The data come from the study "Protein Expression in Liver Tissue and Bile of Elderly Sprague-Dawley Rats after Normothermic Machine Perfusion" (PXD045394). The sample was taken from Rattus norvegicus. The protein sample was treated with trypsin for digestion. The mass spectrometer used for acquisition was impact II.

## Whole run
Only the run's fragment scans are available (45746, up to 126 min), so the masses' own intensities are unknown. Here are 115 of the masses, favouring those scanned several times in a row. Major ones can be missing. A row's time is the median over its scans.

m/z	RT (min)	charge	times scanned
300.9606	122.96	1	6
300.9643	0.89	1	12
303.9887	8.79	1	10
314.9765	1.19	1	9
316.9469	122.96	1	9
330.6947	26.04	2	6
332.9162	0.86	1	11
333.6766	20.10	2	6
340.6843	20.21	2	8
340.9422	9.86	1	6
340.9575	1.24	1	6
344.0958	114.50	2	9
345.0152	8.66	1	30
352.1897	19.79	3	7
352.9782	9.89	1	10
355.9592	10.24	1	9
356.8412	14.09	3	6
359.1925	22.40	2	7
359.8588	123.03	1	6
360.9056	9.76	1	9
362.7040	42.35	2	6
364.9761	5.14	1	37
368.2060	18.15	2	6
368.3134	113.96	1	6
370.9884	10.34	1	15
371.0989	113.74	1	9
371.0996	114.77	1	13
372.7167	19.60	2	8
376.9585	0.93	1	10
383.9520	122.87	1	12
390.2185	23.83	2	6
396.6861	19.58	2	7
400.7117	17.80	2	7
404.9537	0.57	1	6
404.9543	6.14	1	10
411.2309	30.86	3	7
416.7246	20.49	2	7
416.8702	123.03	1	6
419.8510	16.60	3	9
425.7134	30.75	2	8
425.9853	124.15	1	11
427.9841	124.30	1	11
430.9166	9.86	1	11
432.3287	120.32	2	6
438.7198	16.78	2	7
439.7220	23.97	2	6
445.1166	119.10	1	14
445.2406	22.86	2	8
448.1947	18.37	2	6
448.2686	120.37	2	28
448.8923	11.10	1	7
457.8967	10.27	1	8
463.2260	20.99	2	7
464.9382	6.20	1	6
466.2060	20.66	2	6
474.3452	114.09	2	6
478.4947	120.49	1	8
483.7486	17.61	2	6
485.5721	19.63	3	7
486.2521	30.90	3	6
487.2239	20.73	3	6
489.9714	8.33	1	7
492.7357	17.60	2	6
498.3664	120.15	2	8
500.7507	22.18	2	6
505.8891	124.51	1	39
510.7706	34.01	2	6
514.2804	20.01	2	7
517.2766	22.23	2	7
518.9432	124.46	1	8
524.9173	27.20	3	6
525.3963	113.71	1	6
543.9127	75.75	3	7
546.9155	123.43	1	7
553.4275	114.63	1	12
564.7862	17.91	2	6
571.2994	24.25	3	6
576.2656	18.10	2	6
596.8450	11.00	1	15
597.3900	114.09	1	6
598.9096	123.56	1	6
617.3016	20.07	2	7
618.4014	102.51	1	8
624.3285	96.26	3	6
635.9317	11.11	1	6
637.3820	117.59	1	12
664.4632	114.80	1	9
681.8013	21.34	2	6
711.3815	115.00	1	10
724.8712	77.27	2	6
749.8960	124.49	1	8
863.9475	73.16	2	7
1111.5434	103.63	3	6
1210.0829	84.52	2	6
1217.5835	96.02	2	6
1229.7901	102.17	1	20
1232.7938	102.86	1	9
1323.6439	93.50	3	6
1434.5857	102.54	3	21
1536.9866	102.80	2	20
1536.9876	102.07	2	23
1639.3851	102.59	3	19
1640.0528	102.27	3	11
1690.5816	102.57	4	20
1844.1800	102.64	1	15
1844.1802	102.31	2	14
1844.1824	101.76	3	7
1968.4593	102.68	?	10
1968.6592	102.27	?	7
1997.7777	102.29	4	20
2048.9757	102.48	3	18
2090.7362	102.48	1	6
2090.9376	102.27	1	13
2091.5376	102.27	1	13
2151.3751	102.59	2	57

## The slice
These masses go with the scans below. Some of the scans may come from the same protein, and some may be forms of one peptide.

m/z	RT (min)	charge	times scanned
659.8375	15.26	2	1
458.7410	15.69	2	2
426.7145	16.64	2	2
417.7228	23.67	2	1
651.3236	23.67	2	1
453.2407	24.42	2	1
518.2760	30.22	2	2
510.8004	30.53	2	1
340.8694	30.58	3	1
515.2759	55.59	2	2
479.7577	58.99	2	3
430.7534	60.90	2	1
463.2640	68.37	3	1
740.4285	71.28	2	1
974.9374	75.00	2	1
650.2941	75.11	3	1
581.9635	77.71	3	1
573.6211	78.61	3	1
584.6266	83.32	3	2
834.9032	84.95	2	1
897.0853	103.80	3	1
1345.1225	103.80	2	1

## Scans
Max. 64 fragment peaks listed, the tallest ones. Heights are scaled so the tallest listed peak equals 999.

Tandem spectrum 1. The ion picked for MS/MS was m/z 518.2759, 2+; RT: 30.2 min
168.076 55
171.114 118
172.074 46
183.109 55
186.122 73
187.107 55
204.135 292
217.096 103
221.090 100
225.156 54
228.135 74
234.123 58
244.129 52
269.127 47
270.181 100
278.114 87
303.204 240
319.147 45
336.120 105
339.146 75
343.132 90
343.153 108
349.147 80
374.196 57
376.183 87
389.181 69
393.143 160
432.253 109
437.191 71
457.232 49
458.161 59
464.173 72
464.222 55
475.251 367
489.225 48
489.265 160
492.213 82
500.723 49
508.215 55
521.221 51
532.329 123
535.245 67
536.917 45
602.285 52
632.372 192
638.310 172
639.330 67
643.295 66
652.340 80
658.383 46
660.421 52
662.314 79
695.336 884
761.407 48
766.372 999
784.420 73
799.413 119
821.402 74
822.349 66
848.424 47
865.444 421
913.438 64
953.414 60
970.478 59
Putative IDs:
1. AVVAGYGDVGK - confident, 99%
Protein: Adenosylhomocysteinase (Ahcy, P10760)
Annotated peaks: 171.114 -> b2; 186.122 -> y2-18; 187.107 -> y2-17; 204.135 -> y2; 221.090 -> int(GY); 228.135 -> int(VAG); 270.181 -> b3; 278.114 -> int(GYG); 303.204 -> y3; 336.120 -> int(YGD); 393.143 -> int(GYGD); 475.251 -> y5; 638.310 -> y6; 695.336 -> y7; 766.372 -> y8; 848.424 -> y9-17; 865.444 -> y9

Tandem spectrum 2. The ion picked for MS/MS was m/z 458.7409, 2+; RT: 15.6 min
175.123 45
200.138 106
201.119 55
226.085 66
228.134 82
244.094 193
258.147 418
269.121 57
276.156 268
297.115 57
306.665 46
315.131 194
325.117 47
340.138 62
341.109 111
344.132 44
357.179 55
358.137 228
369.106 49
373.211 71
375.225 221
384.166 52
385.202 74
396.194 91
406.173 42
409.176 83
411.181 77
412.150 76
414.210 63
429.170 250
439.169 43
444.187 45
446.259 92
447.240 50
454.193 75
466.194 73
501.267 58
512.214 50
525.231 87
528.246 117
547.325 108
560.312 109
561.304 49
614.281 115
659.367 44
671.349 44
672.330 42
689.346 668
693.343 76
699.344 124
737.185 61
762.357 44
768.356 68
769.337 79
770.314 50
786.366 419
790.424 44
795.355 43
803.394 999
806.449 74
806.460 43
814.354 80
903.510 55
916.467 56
Putative IDs:
1. LNENAVEK - confident, 99%
Protein: Adenosylhomocysteinase (Ahcy, P10760)
Annotated peaks: 200.138 -> a2; 226.085 -> int(NE-18); 228.134 -> b2; 244.094 -> int(NE); 258.147 -> y2-18; 276.156 -> y2; 315.131 -> int(ENA); 357.179 -> b3; 358.137 -> int(NEN); 375.225 -> y3; 446.259 -> y4; 454.193 -> b4-17; 525.231 -> b5-17; 560.312 -> y5; 671.349 -> y6-18; 672.330 -> y6-17; 689.346 -> y6; 786.366 -> y7-17; 803.394 -> y7

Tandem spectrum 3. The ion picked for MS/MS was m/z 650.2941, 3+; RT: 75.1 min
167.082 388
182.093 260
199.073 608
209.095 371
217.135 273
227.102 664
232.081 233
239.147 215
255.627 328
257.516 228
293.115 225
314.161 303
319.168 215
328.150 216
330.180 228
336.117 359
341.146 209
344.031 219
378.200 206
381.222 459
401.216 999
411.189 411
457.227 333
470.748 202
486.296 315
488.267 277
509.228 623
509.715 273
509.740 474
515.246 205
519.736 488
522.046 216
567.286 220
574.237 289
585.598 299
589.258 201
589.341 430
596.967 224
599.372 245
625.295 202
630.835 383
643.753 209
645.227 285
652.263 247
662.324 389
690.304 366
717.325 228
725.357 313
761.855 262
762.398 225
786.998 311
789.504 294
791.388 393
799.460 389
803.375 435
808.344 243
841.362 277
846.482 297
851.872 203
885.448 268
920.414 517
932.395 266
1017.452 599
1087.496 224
Putative IDs:
1. NPEYWLEPEEFNPER - probable, 90%
Protein: Cytochrome P450 3A18 (Cyp3a18, Q64581)
Annotated peaks: 341.146 -> b3; 401.216 -> y3; 509.228 -> y8^2+; 662.324 -> y5; 803.375 -> b6; 920.414 -> y7; 1017.452 -> y8

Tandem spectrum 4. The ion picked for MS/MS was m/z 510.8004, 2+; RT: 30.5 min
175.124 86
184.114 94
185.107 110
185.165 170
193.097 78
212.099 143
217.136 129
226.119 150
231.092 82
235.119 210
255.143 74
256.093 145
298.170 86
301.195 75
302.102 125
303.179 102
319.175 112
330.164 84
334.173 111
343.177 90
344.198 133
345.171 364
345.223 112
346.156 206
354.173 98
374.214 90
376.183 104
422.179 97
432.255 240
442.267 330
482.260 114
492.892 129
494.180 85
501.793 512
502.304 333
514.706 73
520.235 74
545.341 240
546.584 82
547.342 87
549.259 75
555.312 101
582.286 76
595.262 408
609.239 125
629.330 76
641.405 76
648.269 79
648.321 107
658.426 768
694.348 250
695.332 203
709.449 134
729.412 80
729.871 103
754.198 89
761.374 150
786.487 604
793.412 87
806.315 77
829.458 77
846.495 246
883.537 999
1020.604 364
Putative IDs:
1. HPQLLSGIR - confident, 99%
Protein: Adenosylhomocysteinase (Ahcy, P10760)
Annotated peaks: 226.119 -> int(PQ); 235.119 -> b2; 345.171 -> b3-18; 345.223 -> y3; 346.156 -> b3-17; 432.255 -> y4; 442.267 -> y8^2+; 501.793 -> p-18^2+; 545.341 -> y5; 641.405 -> y6-17; 658.426 -> y6; 786.487 -> y7; 829.458 -> b8-17; 846.495 -> b8; 883.537 -> y8

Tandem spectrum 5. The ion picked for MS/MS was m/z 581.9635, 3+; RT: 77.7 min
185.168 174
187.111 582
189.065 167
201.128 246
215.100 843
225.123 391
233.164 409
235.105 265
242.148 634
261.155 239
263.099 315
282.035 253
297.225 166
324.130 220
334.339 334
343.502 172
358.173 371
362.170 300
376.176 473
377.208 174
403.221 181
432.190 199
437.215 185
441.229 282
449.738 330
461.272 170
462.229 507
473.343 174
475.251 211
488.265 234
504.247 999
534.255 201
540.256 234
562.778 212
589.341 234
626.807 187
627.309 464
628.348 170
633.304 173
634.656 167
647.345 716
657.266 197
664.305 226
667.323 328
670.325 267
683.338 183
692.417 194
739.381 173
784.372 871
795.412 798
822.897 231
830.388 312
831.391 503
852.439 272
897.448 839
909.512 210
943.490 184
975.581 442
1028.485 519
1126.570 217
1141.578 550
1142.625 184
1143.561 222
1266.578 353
Putative IDs:
1. VDFLQLMLNAHNNSK - confident, 99%
Protein: Cytochrome P450 3A2 (Cyp3a2, P05183)
Annotated peaks: 187.111 -> a2; 215.100 -> b2; 362.170 -> b3; 462.229 -> y4; 475.251 -> b4; 562.778 -> y10-17^2+; 626.807 -> y11-17^2+; 670.325 -> y6; 683.338 -> y12-17^2+; 784.372 -> y7; 822.897 -> y14^2+; 897.448 -> y8; 943.490 -> b8-17; 1028.485 -> y9; 1141.578 -> y10

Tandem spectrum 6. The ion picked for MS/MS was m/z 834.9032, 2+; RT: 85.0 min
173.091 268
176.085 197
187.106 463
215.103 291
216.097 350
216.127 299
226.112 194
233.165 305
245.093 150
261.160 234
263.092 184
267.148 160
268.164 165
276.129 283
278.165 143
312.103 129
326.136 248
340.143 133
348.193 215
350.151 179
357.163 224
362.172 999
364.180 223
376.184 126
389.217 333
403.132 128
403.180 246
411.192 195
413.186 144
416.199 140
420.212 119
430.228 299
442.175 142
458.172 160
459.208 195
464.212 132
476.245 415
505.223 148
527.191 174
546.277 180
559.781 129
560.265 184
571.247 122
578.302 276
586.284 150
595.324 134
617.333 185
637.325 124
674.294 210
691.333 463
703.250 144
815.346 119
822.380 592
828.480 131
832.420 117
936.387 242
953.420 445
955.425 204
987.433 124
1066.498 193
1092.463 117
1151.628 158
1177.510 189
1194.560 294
Putative IDs:
1. VDFLQLMMNTQNSK - confident, 99%
Protein: Cytochrome P450 3A18 (Cyp3a18, Q64581)
Annotated peaks: 187.106 -> a2; 215.103 -> b2; 348.193 -> y3; 362.172 -> b3; 389.217 -> int(FLQ); 403.180 -> y7-17^2+; 476.245 -> y4; 560.265 -> y5-17; 586.284 -> b5-17; 691.333 -> y6; 822.380 -> y7; 936.387 -> y8-17; 953.420 -> y8; 1066.498 -> y9; 1194.560 -> y10

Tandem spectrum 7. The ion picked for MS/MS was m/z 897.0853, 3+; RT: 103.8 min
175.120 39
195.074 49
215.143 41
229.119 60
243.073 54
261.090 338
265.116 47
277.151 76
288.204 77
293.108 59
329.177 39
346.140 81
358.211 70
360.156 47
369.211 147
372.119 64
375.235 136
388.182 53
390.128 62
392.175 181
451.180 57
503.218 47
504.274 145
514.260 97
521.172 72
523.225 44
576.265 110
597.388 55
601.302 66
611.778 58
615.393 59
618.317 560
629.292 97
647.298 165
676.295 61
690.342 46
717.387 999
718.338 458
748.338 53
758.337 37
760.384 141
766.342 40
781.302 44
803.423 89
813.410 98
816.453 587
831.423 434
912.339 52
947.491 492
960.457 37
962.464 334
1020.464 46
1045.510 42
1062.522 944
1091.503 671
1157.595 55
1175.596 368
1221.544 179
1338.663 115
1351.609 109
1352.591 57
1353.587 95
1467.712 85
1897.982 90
Putative IDs:
1. APVTYDALMEMEYLDMVVNESLR - confident, 99%
Protein: Cytochrome P450 3A18 (Cyp3a18, Q64581)
Annotated peaks: 175.120 -> y1; 229.119 -> int(LD); 261.090 -> int(ME); 265.116 -> int(TY); 288.204 -> y2; 346.140 -> int(DMV); 358.211 -> y3-17; 360.156 -> int(LDM); 369.211 -> b4; 372.119 -> int(EME-18); 375.235 -> y3; 390.128 -> int(EME); 451.180 -> int(TYDA); 504.274 -> y4; 514.260 -> b5-18; 521.172 -> int(MEME); 576.265 -> int(PVTYD); 618.317 -> y5; 629.292 -> b6-18; 647.298 -> b6; 690.342 -> a7; 717.387 -> y6; 718.338 -> b7; 803.423 -> a8; 813.410 -> b8-18; 816.453 -> y7; 831.423 -> b8; 947.491 -> y8; 962.464 -> b9; 1062.522 -> y9; 1091.503 -> b10; 1157.595 -> y10-18; 1175.596 -> y10; 1338.663 -> y11; 1467.712 -> y12

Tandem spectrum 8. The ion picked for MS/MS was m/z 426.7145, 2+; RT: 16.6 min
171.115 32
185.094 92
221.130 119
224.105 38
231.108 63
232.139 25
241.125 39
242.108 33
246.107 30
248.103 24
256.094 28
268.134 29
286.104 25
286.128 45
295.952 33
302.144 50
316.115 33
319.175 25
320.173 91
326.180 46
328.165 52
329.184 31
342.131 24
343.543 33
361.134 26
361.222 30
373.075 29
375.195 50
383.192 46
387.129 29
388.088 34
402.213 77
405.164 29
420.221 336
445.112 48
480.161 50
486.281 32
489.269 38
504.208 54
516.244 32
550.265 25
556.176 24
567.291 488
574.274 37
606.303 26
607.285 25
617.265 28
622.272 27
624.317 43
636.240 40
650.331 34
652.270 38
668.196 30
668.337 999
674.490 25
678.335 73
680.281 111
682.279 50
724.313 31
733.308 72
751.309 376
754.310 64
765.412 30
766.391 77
Putative IDs:
1. SPTFTSGR - confident, 99%
Protein: Cytochrome P450 3A2 (Cyp3a2, P05183) (or a close relative)
Annotated peaks: 185.094 -> b2; 232.139 -> y2; 246.107 -> int(TSG); 268.134 -> b3-18; 302.144 -> y3-17; 319.175 -> y3; 383.192 -> y7^2+; 402.213 -> y4-18; 420.221 -> y4; 516.244 -> b5-18; 550.265 -> y5-17; 567.291 -> y5; 650.331 -> y6-18; 668.337 -> y6

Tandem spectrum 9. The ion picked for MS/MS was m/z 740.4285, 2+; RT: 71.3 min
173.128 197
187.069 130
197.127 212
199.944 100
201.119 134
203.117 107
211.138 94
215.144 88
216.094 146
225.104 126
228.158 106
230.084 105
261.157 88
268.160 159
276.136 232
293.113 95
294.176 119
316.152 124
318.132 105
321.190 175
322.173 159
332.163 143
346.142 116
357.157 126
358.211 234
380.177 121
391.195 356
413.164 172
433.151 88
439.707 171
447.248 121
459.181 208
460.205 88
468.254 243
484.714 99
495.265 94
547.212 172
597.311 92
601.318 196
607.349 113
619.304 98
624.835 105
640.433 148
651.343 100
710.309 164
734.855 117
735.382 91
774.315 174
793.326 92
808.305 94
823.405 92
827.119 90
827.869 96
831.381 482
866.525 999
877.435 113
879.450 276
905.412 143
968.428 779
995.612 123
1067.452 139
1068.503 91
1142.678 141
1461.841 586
Putative IDs:
1. QPIFQPEGPIILK - possible, 60%
Protein: Cytochrome P450 3A18 (Cyp3a18, Q64581), if the peptide is right
Annotated peaks: 321.190 -> b3-18; 322.173 -> b3-17; 468.254 -> b4-18; 597.311 -> b5-17; 640.433 -> y6; 823.405 -> b7-17; 866.525 -> y8; 879.450 -> b8-18

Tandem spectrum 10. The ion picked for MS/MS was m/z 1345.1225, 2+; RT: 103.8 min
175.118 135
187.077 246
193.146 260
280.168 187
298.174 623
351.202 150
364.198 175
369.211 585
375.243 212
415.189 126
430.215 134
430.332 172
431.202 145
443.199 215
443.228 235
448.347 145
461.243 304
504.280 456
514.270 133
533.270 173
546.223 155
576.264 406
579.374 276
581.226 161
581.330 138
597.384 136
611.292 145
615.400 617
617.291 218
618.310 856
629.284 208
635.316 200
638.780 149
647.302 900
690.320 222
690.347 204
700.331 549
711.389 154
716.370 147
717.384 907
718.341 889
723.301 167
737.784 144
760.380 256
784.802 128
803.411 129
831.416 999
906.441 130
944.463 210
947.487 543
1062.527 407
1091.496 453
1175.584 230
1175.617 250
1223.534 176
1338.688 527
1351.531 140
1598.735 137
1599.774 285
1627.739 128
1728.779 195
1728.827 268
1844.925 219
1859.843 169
The same neutral mass as scan 7, at another charge and at about the same time. The peaks in common include scan 7's y1, y4, y5, y6, y8, y9, y10 and y11.
Putative IDs:
1. APVTYDALMEMEYLDMVVNESLR - confident, 99%
Protein: Cytochrome P450 3A18 (Cyp3a18, Q64581)
Annotated peaks: 175.118 -> y1; 298.174 -> int(PVT); 351.202 -> b4-18; 369.211 -> b4; 504.280 -> y4; 514.270 -> b5-18; 576.264 -> int(PVTYD); 618.310 -> y5; 629.284 -> b6-18; 647.302 -> b6; 690.347 -> a7; 700.331 -> b7-18; 717.384 -> y6; 718.341 -> b7; 831.416 -> b8; 944.463 -> b9-18; 947.487 -> y8; 1062.527 -> y9; 1091.496 -> b10; 1175.617 -> y10; 1338.688 -> y11; 1598.735 -> y13; 1627.739 -> b14

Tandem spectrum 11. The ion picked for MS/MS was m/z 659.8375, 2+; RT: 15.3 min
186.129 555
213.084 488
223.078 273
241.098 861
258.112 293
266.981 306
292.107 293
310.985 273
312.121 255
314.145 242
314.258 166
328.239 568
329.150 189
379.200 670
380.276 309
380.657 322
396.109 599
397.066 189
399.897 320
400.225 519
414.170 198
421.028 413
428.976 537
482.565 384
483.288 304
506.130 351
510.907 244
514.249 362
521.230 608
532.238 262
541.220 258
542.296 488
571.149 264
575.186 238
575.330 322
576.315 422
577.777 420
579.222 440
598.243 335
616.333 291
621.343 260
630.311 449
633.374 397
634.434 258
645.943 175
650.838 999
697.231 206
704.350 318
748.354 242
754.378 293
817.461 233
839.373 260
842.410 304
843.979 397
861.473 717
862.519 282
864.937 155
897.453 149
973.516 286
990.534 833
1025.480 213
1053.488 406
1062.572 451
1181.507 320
Putative IDs:
1. QEAETGKPVTMK - probable, 90%
Protein: Cytochrome P450 3A2 (Cyp3a2, P05183) (or a close relative)
Annotated peaks: 258.112 -> b2; 312.121 -> b3-17; 329.150 -> b3; 379.200 -> y3; 541.220 -> b5-18; 575.330 -> y5; 577.777 -> b11-18^2+; 598.243 -> b6-18; 650.838 -> p-18^2+; 861.473 -> y8; 973.516 -> y9-17; 990.534 -> y9

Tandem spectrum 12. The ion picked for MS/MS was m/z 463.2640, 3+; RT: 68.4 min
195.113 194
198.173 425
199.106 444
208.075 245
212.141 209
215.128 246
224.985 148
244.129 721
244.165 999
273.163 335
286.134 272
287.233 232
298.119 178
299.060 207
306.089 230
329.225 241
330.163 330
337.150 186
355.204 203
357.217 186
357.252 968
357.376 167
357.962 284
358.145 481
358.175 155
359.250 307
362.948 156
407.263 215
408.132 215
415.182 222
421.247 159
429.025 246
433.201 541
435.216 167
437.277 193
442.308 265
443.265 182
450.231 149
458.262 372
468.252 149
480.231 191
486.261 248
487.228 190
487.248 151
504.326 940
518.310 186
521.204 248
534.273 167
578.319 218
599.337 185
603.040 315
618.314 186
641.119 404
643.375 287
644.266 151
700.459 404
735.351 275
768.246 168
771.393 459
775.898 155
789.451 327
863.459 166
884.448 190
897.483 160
Putative IDs:
1. KDIELDGLFIPK - confident, 99%
Protein: Cytochrome P450 3A2 (Cyp3a2, P05183)
Annotated peaks: 244.129 -> b2; 244.165 -> y2; 329.225 -> a3; 357.217 -> b3; 357.252 -> y3; 415.182 -> int(ELDG); 443.265 -> y8-17^2+; 458.262 -> a4; 468.252 -> b4-18; 486.261 -> b4; 504.326 -> y4; 599.337 -> b5; 771.393 -> b7; 789.451 -> y7

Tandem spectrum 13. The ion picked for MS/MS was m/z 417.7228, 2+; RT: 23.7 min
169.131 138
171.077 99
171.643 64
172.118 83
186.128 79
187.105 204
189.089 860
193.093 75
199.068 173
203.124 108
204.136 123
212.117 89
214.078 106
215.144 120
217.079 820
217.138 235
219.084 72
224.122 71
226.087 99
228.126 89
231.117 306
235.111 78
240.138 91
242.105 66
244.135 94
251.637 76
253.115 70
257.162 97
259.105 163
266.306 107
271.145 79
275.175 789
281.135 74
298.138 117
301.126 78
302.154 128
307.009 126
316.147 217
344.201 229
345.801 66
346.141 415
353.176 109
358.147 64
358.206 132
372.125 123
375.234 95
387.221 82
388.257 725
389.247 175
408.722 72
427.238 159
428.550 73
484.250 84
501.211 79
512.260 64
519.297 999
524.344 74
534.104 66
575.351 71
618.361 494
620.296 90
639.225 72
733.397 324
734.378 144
Putative IDs:
1. TDVMIAGK - confident, 99%
Protein: Adenosylhomocysteinase (Ahcy, P10760)
Annotated peaks: 187.105 -> y2-17; 189.089 -> a2; 199.068 -> b2-18; 203.124 -> int(VM-28); 204.136 -> y2; 217.079 -> b2; 231.117 -> int(VM); 251.637 -> y5-17^2+; 257.162 -> y3-18; 275.175 -> y3; 298.138 -> b3-18; 316.147 -> b3; 344.201 -> int(VMI); 388.257 -> y4; 408.722 -> p-18^2+; 519.297 -> y5; 618.361 -> y6; 733.397 -> y7

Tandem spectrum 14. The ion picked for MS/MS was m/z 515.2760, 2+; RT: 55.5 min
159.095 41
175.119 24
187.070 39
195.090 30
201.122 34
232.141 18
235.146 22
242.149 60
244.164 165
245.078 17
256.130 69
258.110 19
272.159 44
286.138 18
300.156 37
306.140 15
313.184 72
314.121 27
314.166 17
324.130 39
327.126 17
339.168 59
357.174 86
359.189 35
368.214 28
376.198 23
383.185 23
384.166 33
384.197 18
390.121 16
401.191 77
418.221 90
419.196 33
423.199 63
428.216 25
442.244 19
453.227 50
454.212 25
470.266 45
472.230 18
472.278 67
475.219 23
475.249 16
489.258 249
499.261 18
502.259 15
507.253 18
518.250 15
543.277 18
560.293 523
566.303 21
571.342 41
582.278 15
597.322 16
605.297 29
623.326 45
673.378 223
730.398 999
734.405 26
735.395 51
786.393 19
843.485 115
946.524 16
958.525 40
Putative IDs:
1. ADIGLAAWGR - confident, 99%
Protein: Adenosylhomocysteinase (Ahcy, P10760)
Annotated peaks: 159.095 -> imm. W; 175.119 -> y1; 187.070 -> b2; 232.141 -> y2; 242.149 -> int(GLA); 272.159 -> a3; 286.138 -> int(DIG); 300.156 -> b3; 339.168 -> b4-18; 357.174 -> b4; 401.191 -> y3-17; 418.221 -> y3; 442.244 -> int(LAAW); 470.266 -> b5; 472.230 -> y4-17; 489.258 -> y4; 543.277 -> y5-17; 560.293 -> y5; 673.378 -> y6; 730.398 -> y7; 843.485 -> y8; 958.525 -> y9

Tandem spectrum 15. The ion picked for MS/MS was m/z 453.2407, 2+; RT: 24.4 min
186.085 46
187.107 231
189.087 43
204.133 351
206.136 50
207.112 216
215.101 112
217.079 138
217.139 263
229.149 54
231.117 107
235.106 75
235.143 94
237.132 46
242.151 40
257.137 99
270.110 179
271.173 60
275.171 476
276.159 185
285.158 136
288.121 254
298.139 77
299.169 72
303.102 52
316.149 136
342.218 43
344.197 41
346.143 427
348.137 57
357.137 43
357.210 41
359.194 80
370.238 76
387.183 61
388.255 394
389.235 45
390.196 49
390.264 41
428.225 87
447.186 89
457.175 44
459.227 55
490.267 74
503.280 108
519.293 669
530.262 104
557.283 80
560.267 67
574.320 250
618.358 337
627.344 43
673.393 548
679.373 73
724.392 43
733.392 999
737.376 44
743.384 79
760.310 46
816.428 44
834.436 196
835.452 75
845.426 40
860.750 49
Against scan 13, this peptide measures about 71.04 Da heavier. Recurring here: scan 13's y2, y3, y4, y5, y6 and y7. Shifted by that mass: that scan's b2 to 288.121 (b3 here), b3 to 387.183 (b4 here).
Putative IDs:
1. ATDVMIAGK - confident, 99%
Protein: Adenosylhomocysteinase (Ahcy, P10760)
Annotated peaks: 187.107 -> y2-17; 189.087 -> int(TD-28); 204.133 -> y2; 215.101 -> int(DV); 217.079 -> int(TD); 231.117 -> int(VM); 270.110 -> b3-18; 275.171 -> y3; 288.121 -> b3; 298.139 -> int(TDV-18); 316.149 -> int(TDV); 344.197 -> int(VMI); 346.143 -> int(DVM); 359.194 -> a4; 387.183 -> b4; 388.255 -> y4; 447.186 -> int(TDVM); 459.227 -> int(DVMI); 519.293 -> y5; 618.358 -> y6; 733.392 -> y7; 816.428 -> y8-18; 834.436 -> y8

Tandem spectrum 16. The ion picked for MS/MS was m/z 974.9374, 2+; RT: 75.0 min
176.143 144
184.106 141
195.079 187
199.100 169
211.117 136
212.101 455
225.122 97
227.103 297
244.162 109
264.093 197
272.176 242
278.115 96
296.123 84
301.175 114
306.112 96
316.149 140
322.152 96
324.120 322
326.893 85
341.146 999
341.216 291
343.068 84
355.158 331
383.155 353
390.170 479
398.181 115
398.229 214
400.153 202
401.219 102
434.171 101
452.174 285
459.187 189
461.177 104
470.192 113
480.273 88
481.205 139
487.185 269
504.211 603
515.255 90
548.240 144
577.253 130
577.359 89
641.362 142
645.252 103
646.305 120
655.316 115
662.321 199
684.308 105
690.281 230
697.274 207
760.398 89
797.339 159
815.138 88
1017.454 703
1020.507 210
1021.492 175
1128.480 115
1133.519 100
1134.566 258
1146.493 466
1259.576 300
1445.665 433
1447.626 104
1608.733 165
The same neutral mass as scan 3, in a different charge state and at about the same time. The peaks in common include scan 3's b3, y3, y5 and y8.
Putative IDs:
1. NPEYWLEPEEFNPER - confident, 99%
Protein: Cytochrome P450 3A18 (Cyp3a18, Q64581)
Annotated peaks: 184.106 -> a2; 195.079 -> b2-17; 212.101 -> b2; 227.103 -> int(PE); 324.120 -> b3-17; 341.146 -> b3; 401.219 -> y3; 487.185 -> b4-17; 504.211 -> b4; 515.255 -> y4; 662.321 -> y5; 690.281 -> b5; 1017.454 -> y8; 1128.480 -> y9-18; 1146.493 -> y9; 1259.576 -> y10; 1445.665 -> y11; 1608.733 -> y12

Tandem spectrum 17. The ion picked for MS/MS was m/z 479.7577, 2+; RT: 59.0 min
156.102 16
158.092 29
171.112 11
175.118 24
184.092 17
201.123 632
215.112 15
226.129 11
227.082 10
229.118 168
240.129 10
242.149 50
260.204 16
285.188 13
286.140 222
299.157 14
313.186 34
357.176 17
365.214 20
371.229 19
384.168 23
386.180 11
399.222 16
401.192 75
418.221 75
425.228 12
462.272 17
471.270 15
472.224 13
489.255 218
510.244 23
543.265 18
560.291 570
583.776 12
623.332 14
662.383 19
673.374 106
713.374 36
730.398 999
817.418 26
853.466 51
Compared with scan 14, this peptide measures about 71.04 Da lighter. Shared peaks include scan 14's y1, y3, y4, y5, y6 and y7. Shifted by that mass: scan 14's b3 to 229.118 (b2 here), b4 to 286.140 (b3 here), b5 to 399.222 (b4 here).
Putative IDs:
1. DIGLAAWGR - confident, 99%
Protein: Adenosylhomocysteinase (Ahcy, P10760)
Annotated peaks: 158.092 -> y1-17; 171.112 -> int(IG); 175.118 -> y1; 201.123 -> a2; 215.112 -> y2-17; 229.118 -> b2; 242.149 -> int(GLA); 286.140 -> b3; 313.186 -> int(GLAA); 371.229 -> a4; 386.180 -> int(AAWG); 399.222 -> b4; 401.192 -> y3-17; 418.221 -> y3; 472.224 -> y4-17; 489.255 -> y4; 543.265 -> y5-17; 560.291 -> y5; 673.374 -> y6; 713.374 -> y7-17; 730.398 -> y7

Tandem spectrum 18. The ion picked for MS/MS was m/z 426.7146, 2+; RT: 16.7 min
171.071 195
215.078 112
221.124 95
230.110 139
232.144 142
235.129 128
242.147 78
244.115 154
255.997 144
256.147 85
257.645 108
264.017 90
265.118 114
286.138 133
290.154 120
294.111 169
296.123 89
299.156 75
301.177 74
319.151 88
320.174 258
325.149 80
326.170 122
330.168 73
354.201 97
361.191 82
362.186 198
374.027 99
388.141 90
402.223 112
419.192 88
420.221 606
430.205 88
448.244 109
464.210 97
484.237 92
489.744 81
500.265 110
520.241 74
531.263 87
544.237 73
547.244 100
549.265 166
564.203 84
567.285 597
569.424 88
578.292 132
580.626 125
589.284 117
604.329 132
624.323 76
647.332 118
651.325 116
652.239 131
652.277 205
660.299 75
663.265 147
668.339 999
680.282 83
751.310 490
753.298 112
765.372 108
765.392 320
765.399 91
The same precursor as scan 8 and at about the same time. Shared peaks include scan 8's y2, y4, y5 and y6.
Putative IDs:
1. SPTFTSGR - confident, 98%
Protein: Cytochrome P450 3A2 (Cyp3a2, P05183) (or a close relative)
Annotated peaks: 232.144 -> y2; 286.138 -> b3; 420.221 -> y4; 567.285 -> y5; 660.299 -> b7-18; 668.339 -> y6; 765.392 -> y7

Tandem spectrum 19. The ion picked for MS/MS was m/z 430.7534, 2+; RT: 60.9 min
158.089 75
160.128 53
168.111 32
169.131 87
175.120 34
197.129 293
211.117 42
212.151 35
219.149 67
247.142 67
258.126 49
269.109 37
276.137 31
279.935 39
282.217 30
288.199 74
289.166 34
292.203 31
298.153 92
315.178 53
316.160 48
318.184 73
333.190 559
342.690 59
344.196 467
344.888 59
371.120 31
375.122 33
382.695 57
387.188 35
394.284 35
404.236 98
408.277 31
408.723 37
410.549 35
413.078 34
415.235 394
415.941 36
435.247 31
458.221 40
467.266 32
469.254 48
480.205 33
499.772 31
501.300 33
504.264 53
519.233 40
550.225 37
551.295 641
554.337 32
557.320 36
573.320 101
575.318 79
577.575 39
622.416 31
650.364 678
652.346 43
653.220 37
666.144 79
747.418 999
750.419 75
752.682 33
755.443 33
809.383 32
Putative IDs:
1. IPVFAWK - confident, 98%
Protein: Adenosylhomocysteinase (Ahcy, P10760)
Annotated peaks: 197.129 -> int(PV); 219.149 -> int(VF-28); 247.142 -> int(VF); 282.217 -> a3; 292.203 -> b3-18; 315.178 -> y2-18; 316.160 -> y2-17; 333.190 -> y2; 344.196 -> int(PVF); 415.235 -> int(PVFA); 551.295 -> y4; 650.364 -> y5; 747.418 -> y6

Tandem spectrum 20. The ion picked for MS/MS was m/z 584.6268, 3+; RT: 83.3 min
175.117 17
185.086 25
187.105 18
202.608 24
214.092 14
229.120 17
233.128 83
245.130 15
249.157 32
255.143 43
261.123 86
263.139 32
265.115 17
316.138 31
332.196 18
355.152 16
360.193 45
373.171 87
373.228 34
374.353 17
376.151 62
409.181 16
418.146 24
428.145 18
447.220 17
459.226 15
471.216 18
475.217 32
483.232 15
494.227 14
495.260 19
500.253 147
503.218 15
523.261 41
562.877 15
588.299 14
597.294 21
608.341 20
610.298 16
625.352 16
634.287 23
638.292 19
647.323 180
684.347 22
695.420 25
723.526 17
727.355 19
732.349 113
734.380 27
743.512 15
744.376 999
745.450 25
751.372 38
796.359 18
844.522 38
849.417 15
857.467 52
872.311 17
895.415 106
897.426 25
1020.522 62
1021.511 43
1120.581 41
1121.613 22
Putative IDs:
1. GSIDPYVYLPFGNGPR - probable, 90%
Protein: Cytochrome P450 3A2 (Cyp3a2, P05183) (or a close relative)
Annotated peaks: 175.117 -> y1; 233.128 -> int(PY-28); 255.143 -> y2-17; 261.123 -> int(PY); 263.139 -> int(YV); 355.152 -> b4-18; 360.193 -> int(PYV); 373.171 -> b4; 376.151 -> int(DPY); 475.217 -> int(DPYV); 483.232 -> y5-17; 500.253 -> y5; 647.323 -> y6; 727.355 -> y7-17; 732.349 -> b7; 744.376 -> y7; 857.467 -> y8; 895.415 -> b8; 1020.522 -> y9

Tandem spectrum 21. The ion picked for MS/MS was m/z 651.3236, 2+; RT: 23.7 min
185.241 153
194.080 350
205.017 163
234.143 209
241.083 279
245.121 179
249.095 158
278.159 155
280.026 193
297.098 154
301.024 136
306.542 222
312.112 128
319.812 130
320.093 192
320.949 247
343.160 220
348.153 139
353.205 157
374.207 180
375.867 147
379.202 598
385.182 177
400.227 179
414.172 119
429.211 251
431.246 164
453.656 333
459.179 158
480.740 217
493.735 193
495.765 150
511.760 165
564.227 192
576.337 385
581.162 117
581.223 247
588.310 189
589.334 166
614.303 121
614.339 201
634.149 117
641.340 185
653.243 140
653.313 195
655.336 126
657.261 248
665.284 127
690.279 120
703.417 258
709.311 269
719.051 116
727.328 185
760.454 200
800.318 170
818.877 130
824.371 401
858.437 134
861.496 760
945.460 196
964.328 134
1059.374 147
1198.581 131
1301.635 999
Putative IDs:
1. [Gln->pyro-Glu]-QEAETGKPVTMK - confident, 99%
Protein: Cytochrome P450 3A2 (Cyp3a2, P05183) (or a close relative)
Annotated peaks: 241.083 -> b2; 379.202 -> y3; 431.246 -> y8^2+; 495.765 -> y9^2+; 581.223 -> b6-18; 703.417 -> y6; 709.311 -> b7-18; 727.328 -> b7; 824.371 -> b8; 861.496 -> y8; 1301.635 -> p

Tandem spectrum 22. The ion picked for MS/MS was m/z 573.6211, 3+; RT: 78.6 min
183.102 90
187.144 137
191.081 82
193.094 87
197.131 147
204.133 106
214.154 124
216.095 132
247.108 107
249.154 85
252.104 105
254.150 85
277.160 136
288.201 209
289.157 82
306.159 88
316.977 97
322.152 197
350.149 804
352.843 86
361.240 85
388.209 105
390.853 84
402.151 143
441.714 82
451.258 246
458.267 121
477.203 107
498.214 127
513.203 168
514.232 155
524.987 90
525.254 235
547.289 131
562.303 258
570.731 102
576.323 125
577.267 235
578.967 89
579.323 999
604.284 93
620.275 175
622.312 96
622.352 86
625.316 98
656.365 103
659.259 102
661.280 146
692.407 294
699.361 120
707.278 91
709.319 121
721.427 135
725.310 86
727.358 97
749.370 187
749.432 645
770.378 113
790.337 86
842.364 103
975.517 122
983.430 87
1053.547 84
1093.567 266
Putative IDs:
1. YWYLTNEGIQYLR - confident, 99%
Protein: Small ribosomal subunit protein eS10 (Rps10, P63326)
Annotated peaks: 216.095 -> int(TN); 288.201 -> y2; 322.152 -> a2; 350.149 -> b2; 451.258 -> y3; 513.203 -> b3; 547.289 -> y9^2+; 562.303 -> y4-17; 579.323 -> y4; 692.407 -> y5; 727.358 -> b5; 749.432 -> y6; 1093.567 -> y9

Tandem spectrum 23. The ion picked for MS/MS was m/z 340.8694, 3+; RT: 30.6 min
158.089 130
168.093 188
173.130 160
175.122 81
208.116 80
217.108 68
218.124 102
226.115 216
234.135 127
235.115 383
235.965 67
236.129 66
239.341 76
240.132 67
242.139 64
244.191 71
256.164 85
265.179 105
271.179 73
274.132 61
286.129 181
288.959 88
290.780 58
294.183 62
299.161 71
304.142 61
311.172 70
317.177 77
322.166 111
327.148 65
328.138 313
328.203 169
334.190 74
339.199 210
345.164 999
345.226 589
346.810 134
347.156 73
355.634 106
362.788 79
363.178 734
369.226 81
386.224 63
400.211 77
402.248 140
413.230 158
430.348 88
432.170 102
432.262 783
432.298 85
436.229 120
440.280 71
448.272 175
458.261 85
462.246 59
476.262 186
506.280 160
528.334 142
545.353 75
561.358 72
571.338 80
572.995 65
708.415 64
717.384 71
Same neutral mass as scan 4, in a different charge state and at about the same time. The peaks in common include that scan's b2, y3 and y4.
Putative IDs:
1. HPQLLSGIR - confident, 99%
Protein: Adenosylhomocysteinase (Ahcy, P10760)
Annotated peaks: 158.089 -> y1-17; 175.122 -> y1; 208.116 -> y4-17^2+; 217.108 -> b2-18; 235.115 -> b2; 271.179 -> y2-17; 328.203 -> y3-17; 345.164 -> b3-18; 345.226 -> y3; 363.178 -> b3; 432.262 -> y4; 448.272 -> a4; 476.262 -> b4; 571.338 -> b5-18

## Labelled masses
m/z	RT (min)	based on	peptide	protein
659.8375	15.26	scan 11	QEAETGKPVTMK	Cyp3a2 (or a close relative)
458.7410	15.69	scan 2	LNENAVEK	Ahcy
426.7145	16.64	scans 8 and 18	SPTFTSGR	Cyp3a2 (or a close relative)
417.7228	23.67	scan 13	TDVMIAGK	Ahcy
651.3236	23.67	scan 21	[Gln->pyro-Glu]-QEAETGKPVTMK	Cyp3a2 (or a close relative)
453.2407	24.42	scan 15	ATDVMIAGK	Ahcy
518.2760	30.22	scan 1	AVVAGYGDVGK	Ahcy
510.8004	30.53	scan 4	HPQLLSGIR	Ahcy
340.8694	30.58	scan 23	HPQLLSGIR	Ahcy
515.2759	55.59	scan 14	ADIGLAAWGR	Ahcy
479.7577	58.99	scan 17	DIGLAAWGR	Ahcy
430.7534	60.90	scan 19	IPVFAWK	Ahcy
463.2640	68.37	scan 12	KDIELDGLFIPK	Cyp3a2
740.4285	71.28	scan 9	QPIFQPEGPIILK (uncertain)	Cyp3a18, if the peptide is right
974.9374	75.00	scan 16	NPEYWLEPEEFNPER	Cyp3a18
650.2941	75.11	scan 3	NPEYWLEPEEFNPER	Cyp3a18
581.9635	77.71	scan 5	VDFLQLMLNAHNNSK	Cyp3a2
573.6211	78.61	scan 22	YWYLTNEGIQYLR	Rps10
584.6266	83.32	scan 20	GSIDPYVYLPFGNGPR	Cyp3a2 (or a close relative)
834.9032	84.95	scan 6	VDFLQLMMNTQNSK	Cyp3a18
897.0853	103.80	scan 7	APVTYDALMEMEYLDMVVNESLR	Cyp3a18
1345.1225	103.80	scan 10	APVTYDALMEMEYLDMVVNESLR	Cyp3a18

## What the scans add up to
- Scans 1, 2, 4, 13, 14, 15, 17, 19 and 23: 8 peptides of Adenosylhomocysteinase (Ahcy, P10760). These scans cover residues 10-19, 97-103, 143-151, 206-214, 216-226 and 311-318 of its 432 residues.
- Scans 3, 6, 7, 10 and 16: 3 peptides of Cytochrome P450 3A18 (Cyp3a18, Q64581). These scans cover residues 269-282, 343-365 and 404-418 of its 497 residues. Scan 9 may belong here too.
- Scans 5, 8, 11, 12, 18, 20 and 21: 5 peptides of Cytochrome P450 3A2 (Cyp3a2, P05183). These scans cover residues 134-141, 162-173, 269-283, 380-391 and 426-441 of its 504 residues. 3 of the peptides could also come from a close relative.